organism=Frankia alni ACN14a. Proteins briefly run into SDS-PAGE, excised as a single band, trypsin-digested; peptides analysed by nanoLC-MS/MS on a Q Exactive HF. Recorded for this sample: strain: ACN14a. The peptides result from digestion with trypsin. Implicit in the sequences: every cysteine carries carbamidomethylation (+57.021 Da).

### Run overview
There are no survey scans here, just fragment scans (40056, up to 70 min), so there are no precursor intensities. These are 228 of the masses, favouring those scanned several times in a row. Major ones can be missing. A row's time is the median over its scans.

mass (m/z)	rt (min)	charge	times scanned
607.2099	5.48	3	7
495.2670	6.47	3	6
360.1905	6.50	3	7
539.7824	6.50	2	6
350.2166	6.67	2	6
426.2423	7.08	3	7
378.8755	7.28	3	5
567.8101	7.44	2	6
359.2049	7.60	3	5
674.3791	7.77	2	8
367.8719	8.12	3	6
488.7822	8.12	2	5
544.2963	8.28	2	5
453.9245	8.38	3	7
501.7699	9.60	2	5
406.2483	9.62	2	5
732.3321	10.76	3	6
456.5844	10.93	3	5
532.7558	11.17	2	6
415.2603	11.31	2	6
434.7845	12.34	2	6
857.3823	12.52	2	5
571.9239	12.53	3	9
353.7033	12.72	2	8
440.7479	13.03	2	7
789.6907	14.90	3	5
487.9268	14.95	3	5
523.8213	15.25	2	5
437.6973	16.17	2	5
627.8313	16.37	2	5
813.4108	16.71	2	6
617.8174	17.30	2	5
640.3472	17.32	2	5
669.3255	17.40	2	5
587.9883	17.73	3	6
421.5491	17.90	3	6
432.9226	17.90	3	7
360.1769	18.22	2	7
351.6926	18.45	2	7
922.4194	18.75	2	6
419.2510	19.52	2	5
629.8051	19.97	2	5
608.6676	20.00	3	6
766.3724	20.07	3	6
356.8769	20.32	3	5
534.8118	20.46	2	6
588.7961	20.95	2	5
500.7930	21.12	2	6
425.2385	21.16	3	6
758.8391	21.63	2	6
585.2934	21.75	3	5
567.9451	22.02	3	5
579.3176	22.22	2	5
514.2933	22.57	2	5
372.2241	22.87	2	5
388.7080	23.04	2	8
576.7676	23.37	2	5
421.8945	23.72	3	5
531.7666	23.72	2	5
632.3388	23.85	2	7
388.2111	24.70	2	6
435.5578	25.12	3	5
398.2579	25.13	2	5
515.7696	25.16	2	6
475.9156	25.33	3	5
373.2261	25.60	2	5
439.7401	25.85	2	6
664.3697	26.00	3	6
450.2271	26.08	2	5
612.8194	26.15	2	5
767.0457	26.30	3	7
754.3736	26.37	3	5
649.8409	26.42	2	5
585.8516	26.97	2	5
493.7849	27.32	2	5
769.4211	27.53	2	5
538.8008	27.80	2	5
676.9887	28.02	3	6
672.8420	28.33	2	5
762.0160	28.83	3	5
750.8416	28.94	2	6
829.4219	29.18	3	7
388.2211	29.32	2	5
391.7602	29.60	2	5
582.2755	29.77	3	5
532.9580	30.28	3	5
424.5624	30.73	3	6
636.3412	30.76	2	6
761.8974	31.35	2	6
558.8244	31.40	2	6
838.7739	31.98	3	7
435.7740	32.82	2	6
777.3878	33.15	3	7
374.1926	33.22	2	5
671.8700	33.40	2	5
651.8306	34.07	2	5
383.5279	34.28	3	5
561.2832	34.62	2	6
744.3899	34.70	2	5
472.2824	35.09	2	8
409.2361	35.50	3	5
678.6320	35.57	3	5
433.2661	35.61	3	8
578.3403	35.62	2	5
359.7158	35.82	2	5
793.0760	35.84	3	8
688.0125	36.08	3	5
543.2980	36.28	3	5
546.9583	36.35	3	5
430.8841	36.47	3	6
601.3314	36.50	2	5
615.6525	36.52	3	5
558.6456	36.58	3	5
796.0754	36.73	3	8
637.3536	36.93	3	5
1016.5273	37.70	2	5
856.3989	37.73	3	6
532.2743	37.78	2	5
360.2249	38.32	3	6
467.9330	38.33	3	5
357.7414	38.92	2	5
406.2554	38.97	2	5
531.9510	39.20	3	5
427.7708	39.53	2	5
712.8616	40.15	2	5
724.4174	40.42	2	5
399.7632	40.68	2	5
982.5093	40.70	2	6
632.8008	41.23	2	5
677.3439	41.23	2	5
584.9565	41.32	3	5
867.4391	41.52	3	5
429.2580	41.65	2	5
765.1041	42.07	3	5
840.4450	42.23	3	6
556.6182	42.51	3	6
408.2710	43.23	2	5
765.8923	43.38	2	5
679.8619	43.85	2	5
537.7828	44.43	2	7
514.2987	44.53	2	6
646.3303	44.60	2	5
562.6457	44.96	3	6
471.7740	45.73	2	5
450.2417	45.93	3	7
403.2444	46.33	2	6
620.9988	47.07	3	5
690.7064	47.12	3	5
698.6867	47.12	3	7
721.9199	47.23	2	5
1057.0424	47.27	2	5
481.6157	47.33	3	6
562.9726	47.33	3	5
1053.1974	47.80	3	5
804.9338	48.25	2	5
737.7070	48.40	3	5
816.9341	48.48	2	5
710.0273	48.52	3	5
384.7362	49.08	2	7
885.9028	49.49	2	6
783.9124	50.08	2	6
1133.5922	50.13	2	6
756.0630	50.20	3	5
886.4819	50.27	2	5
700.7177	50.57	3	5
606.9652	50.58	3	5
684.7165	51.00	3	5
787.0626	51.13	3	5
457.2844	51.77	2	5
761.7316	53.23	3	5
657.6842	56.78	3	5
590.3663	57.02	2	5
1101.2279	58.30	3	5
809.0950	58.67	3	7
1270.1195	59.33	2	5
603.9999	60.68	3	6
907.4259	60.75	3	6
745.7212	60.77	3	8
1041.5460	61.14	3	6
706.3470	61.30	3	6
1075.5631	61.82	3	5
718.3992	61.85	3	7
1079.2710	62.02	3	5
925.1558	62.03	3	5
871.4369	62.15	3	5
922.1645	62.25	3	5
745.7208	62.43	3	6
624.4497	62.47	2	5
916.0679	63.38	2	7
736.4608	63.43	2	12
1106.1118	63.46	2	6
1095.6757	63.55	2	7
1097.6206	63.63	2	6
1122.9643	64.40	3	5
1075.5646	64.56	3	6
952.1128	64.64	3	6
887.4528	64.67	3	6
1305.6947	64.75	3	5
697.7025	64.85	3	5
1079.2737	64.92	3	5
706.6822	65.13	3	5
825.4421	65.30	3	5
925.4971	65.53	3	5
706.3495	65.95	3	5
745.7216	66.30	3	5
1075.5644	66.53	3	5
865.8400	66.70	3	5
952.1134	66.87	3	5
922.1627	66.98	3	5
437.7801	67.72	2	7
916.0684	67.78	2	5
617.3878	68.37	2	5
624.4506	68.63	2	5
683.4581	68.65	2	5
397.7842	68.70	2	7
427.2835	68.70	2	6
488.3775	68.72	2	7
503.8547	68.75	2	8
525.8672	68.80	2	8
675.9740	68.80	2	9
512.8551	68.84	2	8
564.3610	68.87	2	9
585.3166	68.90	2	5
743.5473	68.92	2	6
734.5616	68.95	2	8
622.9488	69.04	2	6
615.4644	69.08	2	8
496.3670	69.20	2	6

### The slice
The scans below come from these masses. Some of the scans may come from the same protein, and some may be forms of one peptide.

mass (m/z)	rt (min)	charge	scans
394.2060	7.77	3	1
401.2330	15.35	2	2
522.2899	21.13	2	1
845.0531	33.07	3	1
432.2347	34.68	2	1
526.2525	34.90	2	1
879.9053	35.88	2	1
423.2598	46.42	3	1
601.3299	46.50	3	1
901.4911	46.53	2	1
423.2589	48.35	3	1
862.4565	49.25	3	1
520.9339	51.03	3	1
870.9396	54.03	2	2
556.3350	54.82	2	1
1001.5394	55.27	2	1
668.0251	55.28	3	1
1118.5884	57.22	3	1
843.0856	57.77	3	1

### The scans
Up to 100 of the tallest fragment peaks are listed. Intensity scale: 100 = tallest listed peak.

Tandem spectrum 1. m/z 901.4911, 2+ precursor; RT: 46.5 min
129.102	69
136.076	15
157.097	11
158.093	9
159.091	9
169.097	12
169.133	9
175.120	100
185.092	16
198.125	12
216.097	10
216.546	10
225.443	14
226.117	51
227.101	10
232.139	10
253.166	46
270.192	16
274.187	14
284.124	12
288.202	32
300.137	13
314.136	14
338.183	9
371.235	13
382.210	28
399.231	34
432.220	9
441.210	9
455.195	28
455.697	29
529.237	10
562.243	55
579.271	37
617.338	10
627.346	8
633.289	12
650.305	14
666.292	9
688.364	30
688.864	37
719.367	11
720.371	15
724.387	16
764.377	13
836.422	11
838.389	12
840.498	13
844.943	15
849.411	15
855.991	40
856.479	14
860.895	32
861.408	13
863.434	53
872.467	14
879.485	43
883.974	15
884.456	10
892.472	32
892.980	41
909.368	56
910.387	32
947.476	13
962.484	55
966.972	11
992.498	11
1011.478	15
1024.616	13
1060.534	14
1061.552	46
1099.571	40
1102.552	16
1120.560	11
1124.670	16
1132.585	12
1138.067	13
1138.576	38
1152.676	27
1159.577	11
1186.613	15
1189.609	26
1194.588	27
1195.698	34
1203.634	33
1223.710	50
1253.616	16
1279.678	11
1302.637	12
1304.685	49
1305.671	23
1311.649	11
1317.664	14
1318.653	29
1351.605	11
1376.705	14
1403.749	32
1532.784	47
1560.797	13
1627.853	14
Putative peptide: LREVTAAVLAQAPCFR
Match confidence: very high
Peak assignments: 175.120 (y1) | 579.271 (y4) | 650.305 (y5) | 849.411 (y7) | 962.484 (y8) | 1061.552 (y9) | 1132.585 (y10) | 1203.634 (y11) | 1304.685 (y12) | 1403.749 (y13) | 1532.784 (y14) | 844.943 (y15++) | 270.192 (b2) | 399.231 (b3) | 840.498 (b8) | 1024.616 (b10) | 1152.676 (b11) | 1223.710 (b12) | 1627.853 (b15) | 158.093 (y1-NH3) | 562.243 (y4-NH3) | 633.289 (y5-NH3) | 1186.613 (y11-NH3) | 836.422 (y15-NH3++) | 253.166 (b2-NH3) | 382.210 (b3-NH3) | 724.387 (b7-NH3) | 371.235 (a3) | 892.472 (parent-H2O++) | 892.980 (parent-NH3++)

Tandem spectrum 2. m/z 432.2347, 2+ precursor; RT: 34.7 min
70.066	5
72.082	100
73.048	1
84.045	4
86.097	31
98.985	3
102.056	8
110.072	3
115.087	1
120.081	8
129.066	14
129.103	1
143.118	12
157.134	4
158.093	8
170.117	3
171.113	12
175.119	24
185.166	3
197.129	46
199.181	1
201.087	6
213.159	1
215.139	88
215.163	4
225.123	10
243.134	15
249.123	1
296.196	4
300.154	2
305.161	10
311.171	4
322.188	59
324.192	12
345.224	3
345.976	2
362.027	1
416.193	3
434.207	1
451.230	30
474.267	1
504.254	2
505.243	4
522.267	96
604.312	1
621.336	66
Putative peptide: EIVAEFR
Match confidence: very high
Peak assignments: 175.119 (y1) | 322.188 (y2) | 451.230 (y3) | 522.267 (y4) | 621.336 (y5) | 311.171 (y5++) | 243.134 (b2) | 158.093 (y1-NH3) | 305.161 (y2-NH3) | 434.207 (y3-NH3) | 504.254 (y4-H2O) | 505.243 (y4-NH3) | 604.312 (y5-NH3) | 225.123 (b2-H2O) | 324.192 (b3-H2O) | 102.056 (a1) | 215.139 (a2) | 143.118 (VA-CO internal) | 171.113 (VA internal) | 185.166 (IV-CO internal) | 201.087 (AE internal) | 213.159 (IV internal) | 300.154 (VAE internal) | 72.082 (imm. V) | 84.045 (imm. E-H2O) | 86.097 (imm. L/I) | 120.081 (imm. F)

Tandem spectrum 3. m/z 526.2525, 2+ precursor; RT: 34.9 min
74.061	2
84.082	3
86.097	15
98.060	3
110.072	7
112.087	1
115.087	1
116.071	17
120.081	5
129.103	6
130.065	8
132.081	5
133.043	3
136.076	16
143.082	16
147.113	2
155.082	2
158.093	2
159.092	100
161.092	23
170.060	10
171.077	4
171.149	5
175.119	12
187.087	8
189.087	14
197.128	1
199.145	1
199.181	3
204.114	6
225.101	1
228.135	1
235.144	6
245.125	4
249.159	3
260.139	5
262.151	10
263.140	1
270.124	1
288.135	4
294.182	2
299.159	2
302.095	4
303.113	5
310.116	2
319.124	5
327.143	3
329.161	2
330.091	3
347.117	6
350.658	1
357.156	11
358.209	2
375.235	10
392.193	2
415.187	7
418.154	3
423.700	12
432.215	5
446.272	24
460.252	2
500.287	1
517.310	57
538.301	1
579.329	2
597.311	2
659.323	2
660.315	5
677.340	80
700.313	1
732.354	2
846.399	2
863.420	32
Putative peptide: STWCAALSR
Match confidence: very high
Peak assignments: 175.119 (y1) | 262.151 (y2) | 375.235 (y3) | 446.272 (y4) | 517.310 (y5) | 677.340 (y6) | 863.420 (y7) | 432.215 (y7++) | 189.087 (b2) | 158.093 (y1-NH3) | 245.125 (y2-NH3) | 358.209 (y3-NH3) | 500.287 (y5-NH3) | 660.315 (y6-NH3) | 846.399 (y7-NH3) | 423.700 (y7-NH3++) | 171.077 (b2-H2O) | 357.156 (b3-H2O) | 161.092 (a2) | 115.087 (AA-CO internal) | 143.082 (AA internal) | 260.139 (TW-CO internal) | 270.124 (TW-H2O internal) | 288.135 (TW internal) | 303.113 (CAA internal) | 319.124 (WC-CO internal) | 347.117 (WC internal) | 418.154 (WCA internal) | 74.061 (imm. T) | 86.097 (imm. L/I) | 112.087 (imm. R-NH3) | 133.043 (imm. C(cam)) | 159.092 (imm. W)

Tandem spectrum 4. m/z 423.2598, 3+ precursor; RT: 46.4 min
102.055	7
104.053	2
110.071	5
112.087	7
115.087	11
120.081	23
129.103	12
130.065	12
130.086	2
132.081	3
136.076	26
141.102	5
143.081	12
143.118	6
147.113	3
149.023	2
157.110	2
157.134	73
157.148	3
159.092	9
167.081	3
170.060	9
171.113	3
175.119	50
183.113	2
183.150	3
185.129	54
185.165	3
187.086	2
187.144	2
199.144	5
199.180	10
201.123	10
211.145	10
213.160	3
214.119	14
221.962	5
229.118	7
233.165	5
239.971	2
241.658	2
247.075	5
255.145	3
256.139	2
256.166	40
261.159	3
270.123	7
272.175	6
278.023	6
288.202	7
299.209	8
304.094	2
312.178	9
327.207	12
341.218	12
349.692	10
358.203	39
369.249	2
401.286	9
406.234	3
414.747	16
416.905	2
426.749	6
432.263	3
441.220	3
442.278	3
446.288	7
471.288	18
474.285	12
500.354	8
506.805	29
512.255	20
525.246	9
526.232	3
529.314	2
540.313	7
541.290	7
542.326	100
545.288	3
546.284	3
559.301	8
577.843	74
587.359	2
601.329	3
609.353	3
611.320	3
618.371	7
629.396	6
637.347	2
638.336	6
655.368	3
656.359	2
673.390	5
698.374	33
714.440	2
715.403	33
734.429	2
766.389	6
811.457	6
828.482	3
Putative peptide: LAAALLPWTRR
Match confidence: very high
Peak assignments: 175.119 (y1) | 432.263 (y3) | 715.403 (y5) | 358.203 (y5++) | 828.482 (y6) | 414.747 (y6++) | 471.288 (y7++) | 506.805 (y8++) | 542.326 (y9++) | 577.843 (y10++) | 185.129 (b2) | 256.166 (b3) | 327.207 (b4) | 157.110 (y1-H2O) | 601.329 (y4-NH3) | 698.374 (y5-NH3) | 349.692 (y5-NH3++) | 811.457 (y6-NH3) | 406.234 (y6-NH3++) | 157.134 (a2) | 299.209 (a4) | 115.087 (AA-CO internal) | 143.081 (AA internal) | 183.150 (LP-CO internal) | 211.145 (LP internal) | 214.119 (AAA internal) | 369.249 (AALL internal) | 541.290 (PWTR internal) | 112.087 (imm. R-NH3) | 159.092 (imm. W)

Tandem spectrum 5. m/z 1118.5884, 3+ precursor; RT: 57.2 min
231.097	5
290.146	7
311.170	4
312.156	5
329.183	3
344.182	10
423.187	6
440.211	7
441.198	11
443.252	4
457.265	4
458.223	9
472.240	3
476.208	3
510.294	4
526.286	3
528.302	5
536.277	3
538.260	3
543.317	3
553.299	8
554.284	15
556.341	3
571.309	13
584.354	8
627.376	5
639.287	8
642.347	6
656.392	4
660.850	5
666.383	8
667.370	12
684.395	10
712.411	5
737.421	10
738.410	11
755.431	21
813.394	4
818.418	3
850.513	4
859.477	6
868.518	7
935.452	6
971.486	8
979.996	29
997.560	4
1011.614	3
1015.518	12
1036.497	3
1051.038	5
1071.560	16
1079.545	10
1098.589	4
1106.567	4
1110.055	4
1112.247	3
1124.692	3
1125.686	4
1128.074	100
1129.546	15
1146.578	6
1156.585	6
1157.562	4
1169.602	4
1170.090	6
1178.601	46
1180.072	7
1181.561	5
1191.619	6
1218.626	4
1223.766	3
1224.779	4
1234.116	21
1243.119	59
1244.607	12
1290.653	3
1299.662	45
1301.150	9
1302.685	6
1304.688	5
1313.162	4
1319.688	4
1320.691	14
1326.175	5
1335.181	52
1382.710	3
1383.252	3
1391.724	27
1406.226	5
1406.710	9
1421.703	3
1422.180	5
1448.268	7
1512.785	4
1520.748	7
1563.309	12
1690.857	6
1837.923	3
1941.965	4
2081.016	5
Putative peptide: QVTELLAIETPGAAPPELSDLTYLPTRGEDR via the M+1 peak
Match confidence: very high
Peak assignments: 290.146 (y2) | 476.208 (y4) | 1106.567 (y9) | 1320.691 (y11) | 660.850 (y11++) | 818.418 (y14++) | 979.996 (y17++) | 1015.518 (y18++) | 1051.038 (y19++) | 1079.545 (y20++) | 1128.074 (y21++) | 1178.601 (y22++) | 1243.119 (y23++) | 1299.662 (y24++) | 1335.181 (y25++) | 1391.724 (y26++) | 1448.268 (y27++) | 1512.785 (y28++) | 1563.309 (y29++) | 329.183 (b3) | 458.223 (b4) | 571.309 (b5) | 684.395 (b6) | 755.431 (b7) | 868.518 (b8) | 997.560 (b9) | 813.394 (y7-NH3) | 1302.685 (y11-H2O) | 1941.965 (y17-NH3) | 971.486 (y17-NH3++) | 1169.602 (y22-H2O++) | 1170.090 (y22-NH3++) | 1234.116 (y23-H2O++) | 1290.653 (y24-H2O++) | 1326.175 (y25-H2O++) | 1382.710 (y26-H2O++) | 311.170 (b3-H2O) | 312.156 (b3-NH3) | 440.211 (b4-H2O) | 441.198 (b4-NH3) | 553.299 (b5-H2O) | 554.284 (b5-NH3) | 666.383 (b6-H2O) | 667.370 (b6-NH3) | 737.421 (b7-H2O) | 738.410 (b7-NH3) | 850.513 (b8-H2O) | 543.317 (a5) | 1112.247 (parent-H2O+++) | 231.097 (TE internal) | 344.182 (TEL internal) | 443.252 (VTEL internal) | 457.265 (TELL internal)

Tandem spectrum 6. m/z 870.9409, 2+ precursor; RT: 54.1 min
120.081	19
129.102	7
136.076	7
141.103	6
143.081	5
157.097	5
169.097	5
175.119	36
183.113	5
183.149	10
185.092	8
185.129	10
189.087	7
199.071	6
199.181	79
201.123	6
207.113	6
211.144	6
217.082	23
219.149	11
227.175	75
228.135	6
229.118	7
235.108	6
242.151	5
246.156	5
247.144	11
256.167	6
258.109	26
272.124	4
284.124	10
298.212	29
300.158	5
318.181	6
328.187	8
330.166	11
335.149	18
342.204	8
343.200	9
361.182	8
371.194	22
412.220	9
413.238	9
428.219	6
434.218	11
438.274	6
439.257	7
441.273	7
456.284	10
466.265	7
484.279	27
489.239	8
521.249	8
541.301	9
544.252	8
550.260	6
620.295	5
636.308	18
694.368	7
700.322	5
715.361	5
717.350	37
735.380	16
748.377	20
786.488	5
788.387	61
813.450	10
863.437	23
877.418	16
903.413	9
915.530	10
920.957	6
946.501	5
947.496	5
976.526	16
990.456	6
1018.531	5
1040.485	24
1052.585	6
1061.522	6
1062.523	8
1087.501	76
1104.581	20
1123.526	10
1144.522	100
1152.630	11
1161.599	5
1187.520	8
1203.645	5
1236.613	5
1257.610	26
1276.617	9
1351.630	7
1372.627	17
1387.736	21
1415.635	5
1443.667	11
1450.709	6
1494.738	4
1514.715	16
Putative peptide: LIAADLGPSDAPWVCR
Match confidence: very high
Peak assignments: 175.119 (y1) | 335.149 (y2) | 434.218 (y3) | 620.295 (y4) | 717.350 (y5) | 788.387 (y6) | 903.413 (y7) | 990.456 (y8) | 1087.501 (y9) | 544.252 (y9++) | 1144.522 (y10) | 1257.610 (y11) | 1372.627 (y12) | 1443.667 (y13) | 1514.715 (y14) | 227.175 (b2) | 298.212 (b3) | 484.279 (b5) | 700.322 (y5-NH3) | 466.265 (b5-H2O) | 199.181 (a2) | 456.284 (a5) | 141.103 (AP-CO internal) | 143.081 (AA internal) | 157.097 (PS-CO internal) | 169.097 (AP internal) | 185.092 (PS internal) | 185.129 (IA internal) | 201.123 (DL-CO internal) | 229.118 (DL internal) | 256.167 (IAA internal) | 258.109 (AAD internal) | 284.124 (DAP internal) | 300.158 (ADL internal) | 371.194 (IAAD internal)
Likely interfering peptide: LIVDLM[+15.9949]YEGGISQMR [z=2] - 441.273 (b4) | 521.249 (y4) | 748.377 (y7) | 877.418 (y8) | 1040.485 (y9) | 1187.520 (y10) | 1415.635 (y12)

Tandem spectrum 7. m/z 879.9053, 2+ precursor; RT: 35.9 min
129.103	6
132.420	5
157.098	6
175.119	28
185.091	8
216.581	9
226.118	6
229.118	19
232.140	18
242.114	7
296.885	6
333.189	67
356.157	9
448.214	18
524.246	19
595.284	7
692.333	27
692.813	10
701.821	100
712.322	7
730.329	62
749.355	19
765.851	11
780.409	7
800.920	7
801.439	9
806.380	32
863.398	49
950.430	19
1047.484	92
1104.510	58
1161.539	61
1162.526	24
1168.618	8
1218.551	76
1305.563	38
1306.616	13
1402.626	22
Putative peptide: LDAGPSGGGPSGGGPFDTGR
Match confidence: very high
Peak assignments: 175.119 (y1) | 232.140 (y2) | 333.189 (y3) | 448.214 (y4) | 595.284 (y5) | 692.333 (y6) | 749.355 (y7) | 806.380 (y8) | 863.398 (y9) | 950.430 (y10) | 1047.484 (y11) | 524.246 (y11++) | 1104.510 (y12) | 1161.539 (y13) | 1218.551 (y14) | 1402.626 (y16) | 701.821 (y16++) | 730.329 (y17++) | 765.851 (y18++) | 229.118 (b2) | 712.322 (b9) | 692.813 (y16-H2O++) | 157.098 (PS-CO internal) | 185.091 (PS internal) | 226.118 (AGP internal) | 242.114 (GPS internal) | 356.157 (PSGGG internal)

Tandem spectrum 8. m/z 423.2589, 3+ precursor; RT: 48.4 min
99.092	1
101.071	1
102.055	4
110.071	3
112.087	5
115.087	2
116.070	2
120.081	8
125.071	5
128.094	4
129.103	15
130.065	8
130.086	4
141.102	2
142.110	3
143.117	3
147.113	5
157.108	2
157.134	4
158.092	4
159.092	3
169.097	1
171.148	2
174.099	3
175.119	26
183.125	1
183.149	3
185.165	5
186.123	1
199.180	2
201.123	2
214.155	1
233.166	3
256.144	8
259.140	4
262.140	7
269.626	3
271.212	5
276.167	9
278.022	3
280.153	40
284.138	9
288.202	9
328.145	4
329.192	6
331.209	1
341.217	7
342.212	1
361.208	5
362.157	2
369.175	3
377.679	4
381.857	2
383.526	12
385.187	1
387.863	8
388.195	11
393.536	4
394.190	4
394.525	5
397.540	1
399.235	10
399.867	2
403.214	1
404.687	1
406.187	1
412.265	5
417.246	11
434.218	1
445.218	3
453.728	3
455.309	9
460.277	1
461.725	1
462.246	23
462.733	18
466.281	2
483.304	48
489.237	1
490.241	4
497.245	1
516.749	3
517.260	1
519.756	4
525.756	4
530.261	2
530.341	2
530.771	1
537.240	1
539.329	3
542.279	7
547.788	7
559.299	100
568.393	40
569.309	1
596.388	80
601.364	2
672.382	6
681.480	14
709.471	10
Putative peptide: RLAAALLPWTR
Match confidence: very high
Peak assignments: 175.119 (y1) | 276.167 (y2) | 462.246 (y3) | 559.299 (y4) | 280.153 (y4++) | 672.382 (y5) | 412.265 (b4) | 483.304 (b5) | 596.388 (b6) | 709.471 (b7) | 157.108 (y1-H2O) | 158.092 (y1-NH3) | 259.140 (y2-NH3) | 445.218 (y3-NH3) | 466.281 (b5-NH3) | 455.309 (a5) | 568.393 (a6) | 681.480 (a7) | 256.144 (PW-CO internal) | 284.138 (PW internal) | 385.187 (PWT internal) | 112.087 (imm. R-NH3) | 159.092 (imm. W)

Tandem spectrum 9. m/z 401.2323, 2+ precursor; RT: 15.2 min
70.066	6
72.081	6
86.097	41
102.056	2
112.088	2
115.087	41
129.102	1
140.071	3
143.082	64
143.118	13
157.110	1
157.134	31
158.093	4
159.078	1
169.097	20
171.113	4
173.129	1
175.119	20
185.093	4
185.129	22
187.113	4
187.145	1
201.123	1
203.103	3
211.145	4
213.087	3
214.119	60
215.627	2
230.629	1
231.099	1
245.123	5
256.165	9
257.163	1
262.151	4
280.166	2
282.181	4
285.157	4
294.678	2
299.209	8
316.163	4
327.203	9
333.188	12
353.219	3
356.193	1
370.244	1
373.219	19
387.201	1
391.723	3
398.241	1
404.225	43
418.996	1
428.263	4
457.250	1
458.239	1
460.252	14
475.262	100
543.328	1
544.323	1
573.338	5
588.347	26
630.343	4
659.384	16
Putative peptide: AAALAAASR
Match confidence: very high
Peak assignments: 175.119 (y1) | 262.151 (y2) | 333.188 (y3) | 404.225 (y4) | 475.262 (y5) | 588.347 (y6) | 294.678 (y6++) | 659.384 (y7) | 143.082 (b2) | 214.119 (b3) | 327.203 (b4) | 398.241 (b5) | 157.110 (y1-H2O) | 158.093 (y1-NH3) | 245.123 (y2-NH3) | 316.163 (y3-NH3) | 387.201 (y4-NH3) | 457.250 (y5-H2O) | 458.239 (y5-NH3) | 115.087 (a2) | 299.209 (a4) | 370.244 (a5) | 157.134 (AL-CO internal) | 159.078 (AS internal) | 185.129 (AL internal) | 256.165 (AAL internal) | 86.097 (imm. L/I) | 112.088 (imm. R-NH3)

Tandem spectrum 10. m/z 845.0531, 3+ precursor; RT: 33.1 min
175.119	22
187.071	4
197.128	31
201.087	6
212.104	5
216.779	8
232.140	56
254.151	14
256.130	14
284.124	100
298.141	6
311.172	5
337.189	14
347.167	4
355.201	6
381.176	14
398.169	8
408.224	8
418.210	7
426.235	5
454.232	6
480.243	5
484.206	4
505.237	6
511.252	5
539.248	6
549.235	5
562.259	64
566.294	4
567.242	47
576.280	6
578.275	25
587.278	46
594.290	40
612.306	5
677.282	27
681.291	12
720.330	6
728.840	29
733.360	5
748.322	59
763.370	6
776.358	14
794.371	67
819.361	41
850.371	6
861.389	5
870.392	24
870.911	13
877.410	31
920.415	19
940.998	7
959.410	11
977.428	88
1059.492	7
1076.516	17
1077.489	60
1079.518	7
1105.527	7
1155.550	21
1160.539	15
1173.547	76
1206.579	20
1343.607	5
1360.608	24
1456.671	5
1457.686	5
Putative peptide: AEPVGGPGEPGEPGEPVGTAADGSADGR
Match confidence: very high
Peak assignments: 175.119 (y1) | 232.140 (y2) | 347.167 (y3) | 418.210 (y4) | 505.237 (y5) | 562.259 (y6) | 677.282 (y7) | 748.322 (y8) | 819.361 (y9) | 920.415 (y10) | 977.428 (y11) | 1173.547 (y13) | 587.278 (y13++) | 1456.671 (y16) | 728.840 (y16++) | 870.392 (y19++) | 201.087 (b2) | 298.141 (b3) | 454.232 (b5) | 511.252 (b6) | 794.371 (b9) | 1077.489 (b12) | 1360.608 (b15) | 959.410 (y11-H2O) | 1155.550 (y13-H2O) | 578.275 (y13-H2O++) | 720.330 (y16-NH3++) | 861.389 (y19-H2O++) | 776.358 (b9-H2O) | 426.235 (a5) | 187.071 (GE internal) | 197.128 (PV internal) | 212.104 (GGP internal) | 254.151 (PVG internal) | 284.124 (PGE internal) | 311.172 (PVGG internal) | 355.201 (PVGT internal) | 381.176 (PGEP internal) | 408.224 (PVGGP internal) | 480.243 (PGEPV internal) | 567.242 (PGEPGE internal) | 1457.686 (y16 M+1)

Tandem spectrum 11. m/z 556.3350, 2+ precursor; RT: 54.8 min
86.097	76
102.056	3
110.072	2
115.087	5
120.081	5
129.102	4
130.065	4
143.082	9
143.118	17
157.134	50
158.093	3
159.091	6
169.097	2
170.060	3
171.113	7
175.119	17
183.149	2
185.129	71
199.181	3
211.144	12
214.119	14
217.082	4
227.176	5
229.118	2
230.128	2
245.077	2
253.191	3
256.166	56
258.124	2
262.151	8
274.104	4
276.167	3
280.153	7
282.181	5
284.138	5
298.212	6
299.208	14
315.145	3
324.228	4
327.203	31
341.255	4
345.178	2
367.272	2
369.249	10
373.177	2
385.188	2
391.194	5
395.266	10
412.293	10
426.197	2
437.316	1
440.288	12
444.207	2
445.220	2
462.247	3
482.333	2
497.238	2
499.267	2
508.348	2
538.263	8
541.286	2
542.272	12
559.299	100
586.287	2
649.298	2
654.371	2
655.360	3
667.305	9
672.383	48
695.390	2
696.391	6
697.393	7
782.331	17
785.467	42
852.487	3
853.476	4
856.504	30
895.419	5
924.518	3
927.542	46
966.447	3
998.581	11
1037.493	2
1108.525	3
Relative to scan 8, this peptide measures about 156.10 Da lighter. The peaks in common include that scan's y1, y2, y3, y4 and y5. Shifted by that mass: scan 8's b4 to 256.166 (b3 here), b5 to 327.203 (b4 here), b6 to 440.288 (b5 here).
Putative peptide: LAAALLPWTR
Match confidence: very high
Peak assignments: 175.119 (y1) | 276.167 (y2) | 462.247 (y3) | 559.299 (y4) | 672.383 (y5) | 785.467 (y6) | 856.504 (y7) | 927.542 (y8) | 998.581 (y9) | 185.129 (b2) | 256.166 (b3) | 327.203 (b4) | 440.288 (b5) | 158.093 (y1-NH3) | 445.220 (y3-NH3) | 541.286 (y4-H2O) | 542.272 (y4-NH3) | 654.371 (y5-H2O) | 655.360 (y5-NH3) | 157.134 (a2) | 299.208 (a4) | 412.293 (a5) | 115.087 (AA-CO internal) | 143.082 (AA internal) | 183.149 (LP-CO internal) | 199.181 (LL-CO internal) | 211.144 (LP internal) | 214.119 (AAA internal) | 227.176 (LL internal) | 284.138 (PW internal) | 298.212 (ALL internal) | 324.228 (LLP internal) | 369.249 (AALL internal) | 385.188 (PWT internal) | 395.266 (ALLP internal) | 86.097 (imm. L/I) | 159.091 (imm. W)

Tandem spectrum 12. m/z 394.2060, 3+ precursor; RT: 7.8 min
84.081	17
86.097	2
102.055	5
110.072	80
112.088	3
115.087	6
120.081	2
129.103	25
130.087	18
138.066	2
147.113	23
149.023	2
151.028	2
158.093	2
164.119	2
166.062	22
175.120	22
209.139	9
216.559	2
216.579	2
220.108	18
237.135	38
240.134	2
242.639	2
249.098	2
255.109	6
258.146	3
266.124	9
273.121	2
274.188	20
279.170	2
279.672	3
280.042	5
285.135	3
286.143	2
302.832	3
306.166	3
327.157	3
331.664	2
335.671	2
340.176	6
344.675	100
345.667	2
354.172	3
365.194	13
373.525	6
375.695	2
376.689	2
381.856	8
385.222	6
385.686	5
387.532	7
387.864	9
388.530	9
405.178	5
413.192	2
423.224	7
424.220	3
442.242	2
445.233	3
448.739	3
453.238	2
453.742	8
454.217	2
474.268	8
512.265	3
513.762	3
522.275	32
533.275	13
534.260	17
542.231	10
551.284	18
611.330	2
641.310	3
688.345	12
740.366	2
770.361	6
Putative peptide: HFREHAEVR
Match confidence: high
Peak assignments: 175.120 (y1) | 274.188 (y2) | 474.268 (y4) | 611.330 (y5) | 306.166 (y5++) | 740.366 (y6) | 448.739 (y7++) | 522.275 (y8++) | 285.135 (b2) | 354.172 (b5++) | 454.217 (b7++) | 158.093 (y1-NH3) | 385.222 (y3-H2O) | 513.762 (y8-NH3++) | 423.224 (b3-H2O) | 388.530 (parent-NH3+++) | 102.055 (imm. E) | 110.072 (imm. H) | 112.088 (imm. R-NH3) | 120.081 (imm. F)

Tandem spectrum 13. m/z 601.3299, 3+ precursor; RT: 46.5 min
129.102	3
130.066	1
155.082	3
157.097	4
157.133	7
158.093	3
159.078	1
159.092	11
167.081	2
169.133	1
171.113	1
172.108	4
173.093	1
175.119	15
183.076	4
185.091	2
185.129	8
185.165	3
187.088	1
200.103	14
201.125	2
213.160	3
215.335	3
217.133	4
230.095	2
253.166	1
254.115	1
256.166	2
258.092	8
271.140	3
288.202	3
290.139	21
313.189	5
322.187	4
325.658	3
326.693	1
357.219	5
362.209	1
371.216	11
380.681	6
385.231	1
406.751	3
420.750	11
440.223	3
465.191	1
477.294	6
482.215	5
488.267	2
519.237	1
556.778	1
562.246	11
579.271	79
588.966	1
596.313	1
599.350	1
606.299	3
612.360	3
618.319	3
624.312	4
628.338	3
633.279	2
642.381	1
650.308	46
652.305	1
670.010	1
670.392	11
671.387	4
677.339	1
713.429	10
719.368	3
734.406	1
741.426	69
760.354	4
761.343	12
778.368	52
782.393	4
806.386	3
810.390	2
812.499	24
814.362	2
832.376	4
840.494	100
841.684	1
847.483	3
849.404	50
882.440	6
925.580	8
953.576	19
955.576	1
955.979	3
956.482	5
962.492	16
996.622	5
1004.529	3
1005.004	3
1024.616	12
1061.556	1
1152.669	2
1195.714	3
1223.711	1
Same neutral mass as scan 1, in a different charge state and at about the same time. The peaks in common include that scan's b11, b12, y1, y4, y5, y7, y8 and y9.
Putative peptide: LREVTAAVLAQAPCFR
Match confidence: very high
Peak assignments: 175.119 (y1) | 322.187 (y2) | 482.215 (y3) | 579.271 (y4) | 290.139 (y4++) | 650.308 (y5) | 325.658 (y5++) | 778.368 (y6) | 849.404 (y7) | 962.492 (y8) | 1061.556 (y9) | 599.350 (b5) | 670.392 (b6) | 741.426 (b7) | 371.216 (b7++) | 840.494 (b8) | 420.750 (b8++) | 953.576 (b9) | 477.294 (b9++) | 1024.616 (b10) | 1152.669 (b11) | 1223.711 (b12) | 612.360 (b12++) | 158.093 (y1-NH3) | 465.191 (y3-NH3) | 562.246 (y4-NH3) | 633.279 (y5-NH3) | 761.343 (y6-NH3) | 832.376 (y7-NH3) | 253.166 (b2-NH3) | 326.693 (b6-H2O++) | 362.209 (b7-H2O++) | 713.429 (a7) | 812.499 (a8) | 925.580 (a9) | 996.622 (a10) | 1195.714 (a12) | 155.082 (TA-H2O internal) | 157.133 (LA-CO internal) | 171.113 (AV internal) | 172.108 (AQ-CO internal) | 173.093 (TA internal) | 185.129 (LA internal) | 185.165 (VL-CO internal) | 200.103 (AQ internal) | 201.125 (VT internal) | 213.160 (VL internal) | 230.095 (PC-CO internal) | 258.092 (PC internal) | 271.140 (AQA internal) | 313.189 (LAQ internal)

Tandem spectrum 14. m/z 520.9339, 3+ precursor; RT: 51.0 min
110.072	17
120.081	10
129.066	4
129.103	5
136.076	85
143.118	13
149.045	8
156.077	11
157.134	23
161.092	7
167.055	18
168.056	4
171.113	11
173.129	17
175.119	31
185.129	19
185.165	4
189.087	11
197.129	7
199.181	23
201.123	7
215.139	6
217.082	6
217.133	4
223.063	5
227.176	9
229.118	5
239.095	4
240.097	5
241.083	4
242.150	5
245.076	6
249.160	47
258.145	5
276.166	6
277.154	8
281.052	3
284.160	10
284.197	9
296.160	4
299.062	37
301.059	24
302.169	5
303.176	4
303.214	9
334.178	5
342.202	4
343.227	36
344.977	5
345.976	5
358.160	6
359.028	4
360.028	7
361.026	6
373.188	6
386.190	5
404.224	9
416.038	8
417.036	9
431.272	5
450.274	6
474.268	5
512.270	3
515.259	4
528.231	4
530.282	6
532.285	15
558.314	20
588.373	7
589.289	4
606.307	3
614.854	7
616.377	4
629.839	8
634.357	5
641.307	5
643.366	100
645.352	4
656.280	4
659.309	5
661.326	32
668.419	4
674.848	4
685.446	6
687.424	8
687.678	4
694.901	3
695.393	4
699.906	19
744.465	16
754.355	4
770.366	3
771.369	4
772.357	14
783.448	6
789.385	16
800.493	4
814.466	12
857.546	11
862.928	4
Putative peptide: TSLLDELQEQQTR
Match confidence: very high
Peak assignments: 175.119 (y1) | 276.166 (y2) | 404.224 (y3) | 532.285 (y4) | 661.326 (y5) | 789.385 (y6) | 189.087 (b2) | 302.169 (b3) | 530.282 (b5) | 771.369 (y6-H2O) | 772.357 (y6-NH3) | 386.190 (y6-H2O++) | 284.160 (b3-H2O) | 512.270 (b5-H2O) | 641.307 (b6-H2O) | 161.092 (a2) | 515.259 (parent-NH3+++)

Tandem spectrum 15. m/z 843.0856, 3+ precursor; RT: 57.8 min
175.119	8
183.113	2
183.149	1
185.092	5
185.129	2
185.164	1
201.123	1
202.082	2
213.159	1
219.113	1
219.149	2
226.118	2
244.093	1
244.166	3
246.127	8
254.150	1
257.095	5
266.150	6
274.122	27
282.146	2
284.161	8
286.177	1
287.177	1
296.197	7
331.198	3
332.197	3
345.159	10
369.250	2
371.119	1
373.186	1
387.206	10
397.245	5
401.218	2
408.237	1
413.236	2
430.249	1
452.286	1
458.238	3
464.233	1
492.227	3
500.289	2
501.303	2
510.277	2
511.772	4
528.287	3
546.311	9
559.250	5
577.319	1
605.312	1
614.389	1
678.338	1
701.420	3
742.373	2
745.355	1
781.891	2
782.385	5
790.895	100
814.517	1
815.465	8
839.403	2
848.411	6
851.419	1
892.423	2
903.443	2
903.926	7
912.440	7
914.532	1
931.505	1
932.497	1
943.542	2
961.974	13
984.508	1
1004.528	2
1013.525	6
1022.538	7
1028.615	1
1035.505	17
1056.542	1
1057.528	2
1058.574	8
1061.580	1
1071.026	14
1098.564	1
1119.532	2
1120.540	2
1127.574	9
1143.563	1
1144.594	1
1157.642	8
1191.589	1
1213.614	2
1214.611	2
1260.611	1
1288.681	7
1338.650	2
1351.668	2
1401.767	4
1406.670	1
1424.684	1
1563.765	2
Putative peptide: LCLAFVQDPQFADLFTDSQRR
Match confidence: very high
Peak assignments: 175.119 (y1) | 546.311 (y4) | 1022.538 (y8) | 511.772 (y8++) | 678.338 (y11++) | 742.373 (y12++) | 790.895 (y13++) | 848.411 (y14++) | 912.440 (y15++) | 961.974 (y16++) | 1035.505 (y17++) | 1071.026 (y18++) | 1127.574 (y19++) | 274.122 (b2) | 387.206 (b3) | 605.312 (b5) | 745.355 (y6-NH3) | 373.186 (y6-NH3++) | 892.423 (y7-NH3) | 1004.528 (y8-H2O) | 1120.540 (y9-NH3) | 1338.650 (y11-NH3) | 1563.765 (y13-NH3) | 781.891 (y13-H2O++) | 782.385 (y13-NH3++) | 839.403 (y14-H2O++) | 903.926 (y15-NH3++) | 246.127 (a2) | 577.319 (a5) | 185.129 (LA internal) | 219.113 (AF internal) | 226.118 (PQ internal) | 244.093 (QD internal) | 332.197 (LAF internal) | 345.159 (CLA internal) | 492.227 (CLAF internal) | 559.250 (PQFAD internal)

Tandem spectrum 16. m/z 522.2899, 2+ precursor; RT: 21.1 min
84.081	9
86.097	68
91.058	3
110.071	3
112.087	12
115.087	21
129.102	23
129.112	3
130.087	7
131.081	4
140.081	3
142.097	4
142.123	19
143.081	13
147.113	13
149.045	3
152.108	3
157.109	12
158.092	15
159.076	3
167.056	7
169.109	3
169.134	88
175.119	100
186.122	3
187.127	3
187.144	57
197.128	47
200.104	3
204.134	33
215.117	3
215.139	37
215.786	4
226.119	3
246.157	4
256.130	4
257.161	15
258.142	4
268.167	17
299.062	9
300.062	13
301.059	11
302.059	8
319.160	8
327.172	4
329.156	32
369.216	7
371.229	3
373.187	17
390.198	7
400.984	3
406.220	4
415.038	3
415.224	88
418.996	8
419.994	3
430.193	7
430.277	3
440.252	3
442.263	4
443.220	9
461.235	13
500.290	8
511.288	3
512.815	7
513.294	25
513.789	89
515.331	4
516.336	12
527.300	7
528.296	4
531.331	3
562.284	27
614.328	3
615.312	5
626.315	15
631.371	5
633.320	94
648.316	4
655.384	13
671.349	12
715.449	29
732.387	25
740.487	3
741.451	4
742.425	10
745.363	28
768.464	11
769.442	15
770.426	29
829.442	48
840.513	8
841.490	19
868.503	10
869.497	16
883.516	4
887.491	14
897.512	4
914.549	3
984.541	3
Putative peptide: ITPVATAADGK
Match confidence: very high
Peak assignments: 147.113 (y1) | 204.134 (y2) | 319.160 (y3) | 390.198 (y4) | 461.235 (y5) | 562.284 (y6) | 633.320 (y7) | 732.387 (y8) | 829.442 (y9) | 415.224 (y9++) | 215.139 (b2) | 129.102 (y1-H2O) | 130.087 (y1-NH3) | 186.122 (y2-H2O) | 443.220 (y5-H2O) | 615.312 (y7-H2O) | 406.220 (y9-H2O++) | 197.128 (b2-H2O) | 187.144 (a2) | 268.167 (PVA internal) | 369.216 (TPVA internal) | 440.252 (PVATA internal) | 511.288 (PVATAA internal) | 84.081 (imm. K-NH3) | 86.097 (imm. L/I)
Likely interfering peptide: RGDAITGVVR [z=2] - 175.119 (y1) | 329.156 (b3) | 430.277 (y4) | 614.328 (b6) | 671.349 (b7) | 715.449 (y7) | 887.491 (y9)

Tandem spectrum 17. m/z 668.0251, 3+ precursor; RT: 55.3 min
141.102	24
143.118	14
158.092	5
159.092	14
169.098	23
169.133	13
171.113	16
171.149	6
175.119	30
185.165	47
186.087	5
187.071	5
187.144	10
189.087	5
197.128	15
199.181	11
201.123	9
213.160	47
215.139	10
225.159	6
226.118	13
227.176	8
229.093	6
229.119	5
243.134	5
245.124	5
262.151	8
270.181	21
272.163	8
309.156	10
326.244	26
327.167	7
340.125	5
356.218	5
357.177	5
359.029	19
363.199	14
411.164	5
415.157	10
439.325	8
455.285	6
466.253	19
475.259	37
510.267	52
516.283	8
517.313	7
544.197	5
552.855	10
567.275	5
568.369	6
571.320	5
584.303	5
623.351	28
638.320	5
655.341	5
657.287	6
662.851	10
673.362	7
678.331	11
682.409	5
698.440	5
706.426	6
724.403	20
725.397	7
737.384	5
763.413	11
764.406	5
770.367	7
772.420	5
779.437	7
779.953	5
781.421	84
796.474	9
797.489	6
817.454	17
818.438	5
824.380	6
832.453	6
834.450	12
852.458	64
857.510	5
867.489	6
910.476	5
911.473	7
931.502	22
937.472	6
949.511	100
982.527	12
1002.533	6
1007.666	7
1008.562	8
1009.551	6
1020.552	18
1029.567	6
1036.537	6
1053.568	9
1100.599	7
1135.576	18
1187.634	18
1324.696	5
Putative peptide: LVLLENNADAPAGTLFTSR
Match confidence: very high
Peak assignments: 175.119 (y1) | 262.151 (y2) | 363.199 (y3) | 510.267 (y4) | 623.351 (y5) | 724.403 (y6) | 781.421 (y7) | 852.458 (y8) | 949.511 (y9) | 475.259 (y9++) | 1020.552 (y10) | 1135.576 (y11) | 213.160 (b2) | 326.244 (b3) | 439.325 (b4) | 568.369 (b5) | 682.409 (b6) | 867.489 (b8) | 982.527 (b9) | 1053.568 (b10) | 158.092 (y1-NH3) | 245.124 (y2-NH3) | 763.413 (y7-H2O) | 834.450 (y8-H2O) | 931.502 (y9-H2O) | 466.253 (y9-H2O++) | 1002.533 (y10-H2O) | 779.437 (b7-NH3) | 1036.537 (b10-NH3) | 185.165 (a2) | 141.102 (AP-CO internal) | 169.098 (AP internal) | 186.087 (NA internal) | 187.071 (AD internal) | 187.144 (TL-CO internal) | 189.087 (TS internal) | 197.128 (TL-H2O internal) | 199.181 (LL-CO internal) | 215.139 (TL internal) | 226.118 (PAG internal) | 227.176 (LL internal) | 229.093 (NN internal) | 243.134 (LE internal) | 272.163 (GTL internal) | 327.167 (PAGT internal) | 356.218 (LLE internal) | 357.177 (LEN internal) | 415.157 (NNAD internal) | 455.285 (VLLE internal)
Likely interfering peptide: GLVVPVIHSAGDLNLTGLAR [z=3] - 171.113 (b2) | 270.181 (b3) | 517.313 (y5) | 1029.567 (y10) | 1100.599 (y11) | 1187.634 (y12) | 1324.696 (y13)

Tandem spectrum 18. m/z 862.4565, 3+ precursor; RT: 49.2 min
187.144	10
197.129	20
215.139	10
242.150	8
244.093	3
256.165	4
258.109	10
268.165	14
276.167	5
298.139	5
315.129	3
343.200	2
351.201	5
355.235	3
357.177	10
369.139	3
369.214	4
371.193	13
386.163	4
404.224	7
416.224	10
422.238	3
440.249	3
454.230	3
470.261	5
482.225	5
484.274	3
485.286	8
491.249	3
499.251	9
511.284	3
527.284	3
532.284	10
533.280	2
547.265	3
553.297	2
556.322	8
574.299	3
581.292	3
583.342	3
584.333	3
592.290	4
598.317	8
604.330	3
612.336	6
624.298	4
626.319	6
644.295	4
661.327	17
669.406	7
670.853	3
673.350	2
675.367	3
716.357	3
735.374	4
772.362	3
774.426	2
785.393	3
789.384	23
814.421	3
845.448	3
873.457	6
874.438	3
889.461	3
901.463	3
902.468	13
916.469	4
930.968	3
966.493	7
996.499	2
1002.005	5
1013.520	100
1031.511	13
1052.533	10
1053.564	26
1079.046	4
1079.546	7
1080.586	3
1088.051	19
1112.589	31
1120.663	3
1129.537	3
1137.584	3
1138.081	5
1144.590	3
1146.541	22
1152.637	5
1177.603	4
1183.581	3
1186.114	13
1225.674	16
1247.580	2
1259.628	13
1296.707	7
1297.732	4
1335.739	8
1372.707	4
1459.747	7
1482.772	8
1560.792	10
Relative to scan 14, the neutral mass is about 1024.57 Da heavier. The peaks in common include scan 14's y2, y3, y4, y5 and y6.
Putative peptide: ITPVATAADGKTSLLDELQEQQTR
Match confidence: very high
Peak assignments: 276.167 (y2) | 404.224 (y3) | 532.284 (y4) | 661.327 (y5) | 789.384 (y6) | 902.468 (y7) | 1031.511 (y8) | 1146.541 (y9) | 1259.628 (y10) | 1372.707 (y11) | 1459.747 (y12) | 1560.792 (y13) | 873.457 (y15++) | 930.968 (y16++) | 966.493 (y17++) | 1002.005 (y18++) | 1052.533 (y19++) | 1088.051 (y20++) | 1137.584 (y21++) | 1186.114 (y22++) | 215.139 (b2) | 583.342 (b6) | 644.295 (y5-NH3) | 772.362 (y6-NH3) | 1079.046 (y20-H2O++) | 1079.546 (y20-NH3++) | 1177.603 (y22-NH3++) | 197.129 (b2-H2O) | 598.317 (b13-H2O++) | 187.144 (a2) | 242.150 (LQ internal) | 244.093 (ADG internal) | 258.109 (QE internal) | 268.165 (PVA internal) | 315.129 (AADG internal) | 343.200 (VATA internal) | 369.214 (TPVA internal) | 371.193 (ELQ internal) | 440.249 (PVATA internal) | 499.251 (LQEQ internal) | 511.284 (PVATAA internal) | 1138.081 (y21++ M+1)

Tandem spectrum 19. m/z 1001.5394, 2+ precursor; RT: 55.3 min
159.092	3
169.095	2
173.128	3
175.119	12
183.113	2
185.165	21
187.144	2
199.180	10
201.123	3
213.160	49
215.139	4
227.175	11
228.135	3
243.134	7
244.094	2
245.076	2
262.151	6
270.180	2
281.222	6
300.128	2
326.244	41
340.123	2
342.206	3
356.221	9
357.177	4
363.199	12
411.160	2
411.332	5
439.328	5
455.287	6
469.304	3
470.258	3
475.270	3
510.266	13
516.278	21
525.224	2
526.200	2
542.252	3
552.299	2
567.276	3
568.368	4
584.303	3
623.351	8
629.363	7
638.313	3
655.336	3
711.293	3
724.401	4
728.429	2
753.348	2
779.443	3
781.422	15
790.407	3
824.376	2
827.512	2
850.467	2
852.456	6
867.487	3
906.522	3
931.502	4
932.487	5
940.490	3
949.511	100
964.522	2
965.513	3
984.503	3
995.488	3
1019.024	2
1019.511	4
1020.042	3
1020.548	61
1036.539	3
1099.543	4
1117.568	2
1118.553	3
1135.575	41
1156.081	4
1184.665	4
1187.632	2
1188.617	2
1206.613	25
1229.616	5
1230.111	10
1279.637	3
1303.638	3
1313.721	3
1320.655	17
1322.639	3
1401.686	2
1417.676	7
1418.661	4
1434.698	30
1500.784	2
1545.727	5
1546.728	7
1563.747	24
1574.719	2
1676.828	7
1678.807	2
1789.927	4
Same neutral mass as scan 17, in a different charge state and at about the same time. The peaks in common include scan 17's y4, y5, y6, y7, y8, y9, y10 and y11.
Putative peptide: LVLLENNADAPAGTLFTSR
Match confidence: high
Peak assignments: 175.119 (y1) | 262.151 (y2) | 363.199 (y3) | 510.266 (y4) | 623.351 (y5) | 724.401 (y6) | 781.422 (y7) | 852.456 (y8) | 949.511 (y9) | 1020.548 (y10) | 1135.575 (y11) | 1206.613 (y12) | 1320.655 (y13) | 1434.698 (y14) | 1563.747 (y15) | 1676.828 (y16) | 213.160 (b2) | 326.244 (b3) | 439.328 (b4) | 568.368 (b5) | 867.487 (b8) | 931.502 (y9-H2O) | 932.487 (y9-NH3) | 1117.568 (y11-H2O) | 1118.553 (y11-NH3) | 1303.638 (y13-NH3) | 1417.676 (y14-NH3) | 1545.727 (y15-H2O) | 1546.728 (y15-NH3) | 850.467 (b8-NH3) | 1036.539 (b10-NH3) | 185.165 (a2) | 411.332 (a4) | 169.095 (AP internal) | 187.144 (TL-CO internal) | 199.180 (LL-CO internal) | 215.139 (TL internal) | 227.175 (LL internal) | 243.134 (LE internal) | 244.094 (EN internal) | 300.128 (NNA internal) | 356.221 (LLE internal) | 357.177 (LEN internal) | 455.287 (VLLE internal) | 470.258 (LLEN internal)

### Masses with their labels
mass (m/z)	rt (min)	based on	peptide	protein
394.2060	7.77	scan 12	HFREHAEVR	Glutathionylspermidine synthase pre-ATP-grasp-like domain-containing protein (Q0RGT4)
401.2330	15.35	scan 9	AAALAAASR	Glutathionylspermidine synthase pre-ATP-grasp-like domain-containing protein (Q0RGT4)
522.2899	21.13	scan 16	ITPVATAADGK	Glutathionylspermidine synthase pre-ATP-grasp-like domain-containing protein (Q0RGT4)
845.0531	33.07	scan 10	AEPVGGPGEPGEPGEPVGTAADGSADGR	Calcineurin-like phosphoesterase domain-containing protein (Q0RTC1)
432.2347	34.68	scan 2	EIVAEFR	Glutathionylspermidine synthase pre-ATP-grasp-like domain-containing protein (Q0RGT4)
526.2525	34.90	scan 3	STWCAALSR	Glutathionylspermidine synthase pre-ATP-grasp-like domain-containing protein (Q0RGT4)
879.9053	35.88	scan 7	LDAGPSGGGPSGGGPFDTGR	Calcineurin-like phosphoesterase domain-containing protein (Q0RTC1)
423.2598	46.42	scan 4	LAAALLPWTRR	Glutathionylspermidine synthase pre-ATP-grasp-like domain-containing protein (Q0RGT4)
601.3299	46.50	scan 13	LREVTAAVLAQAPCFR	Glutathionylspermidine synthase pre-ATP-grasp-like domain-containing protein (Q0RGT4)
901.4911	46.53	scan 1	LREVTAAVLAQAPCFR	Glutathionylspermidine synthase pre-ATP-grasp-like domain-containing protein (Q0RGT4)
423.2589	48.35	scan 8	RLAAALLPWTR	Glutathionylspermidine synthase pre-ATP-grasp-like domain-containing protein (Q0RGT4)
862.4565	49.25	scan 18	ITPVATAADGKTSLLDELQEQQTR	Glutathionylspermidine synthase pre-ATP-grasp-like domain-containing protein (Q0RGT4)
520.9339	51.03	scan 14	TSLLDELQEQQTR	Glutathionylspermidine synthase pre-ATP-grasp-like domain-containing protein (Q0RGT4)
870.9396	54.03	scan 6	LIAADLGPSDAPWVCR	Glutathionylspermidine synthase pre-ATP-grasp-like domain-containing protein (Q0RGT4)
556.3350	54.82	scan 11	LAAALLPWTR	Glutathionylspermidine synthase pre-ATP-grasp-like domain-containing protein (Q0RGT4)
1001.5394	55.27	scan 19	LVLLENNADAPAGTLFTSR	Glutathionylspermidine synthase pre-ATP-grasp-like domain-containing protein (Q0RGT4)
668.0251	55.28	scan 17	LVLLENNADAPAGTLFTSR	Glutathionylspermidine synthase pre-ATP-grasp-like domain-containing protein (Q0RGT4)
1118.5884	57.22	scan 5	QVTELLAIETPGAAPPELSDLTYLPTRGEDR via the M+1 peak	Glutathionylspermidine synthase pre-ATP-grasp-like domain-containing protein (Q0RGT4)
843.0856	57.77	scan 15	LCLAFVQDPQFADLFTDSQRR	Glutathionylspermidine synthase pre-ATP-grasp-like domain-containing protein (Q0RGT4)

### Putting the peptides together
- Scans 1, 2, 3, 4, 5, 6, 8, 9, 11, 12, 13, 14, 15, 16, 17, 18 and 19: 15 peptides of Glutathionylspermidine synthase pre-ATP-grasp-like domain-containing protein (FRAAL4660, Q0RGT4). These scans cover residues 13-28, 66-74, 86-101, 113-131, 138-168, 175-183, 209-215, 293-348 and 371-379 of its 454 residues.
- Scans 7 and 10: 2 peptides of Calcineurin-like phosphoesterase domain-containing protein (FRAAL0505, Q0RTC1). These scans cover residues 126-153 and 236-255 of its 297 residues.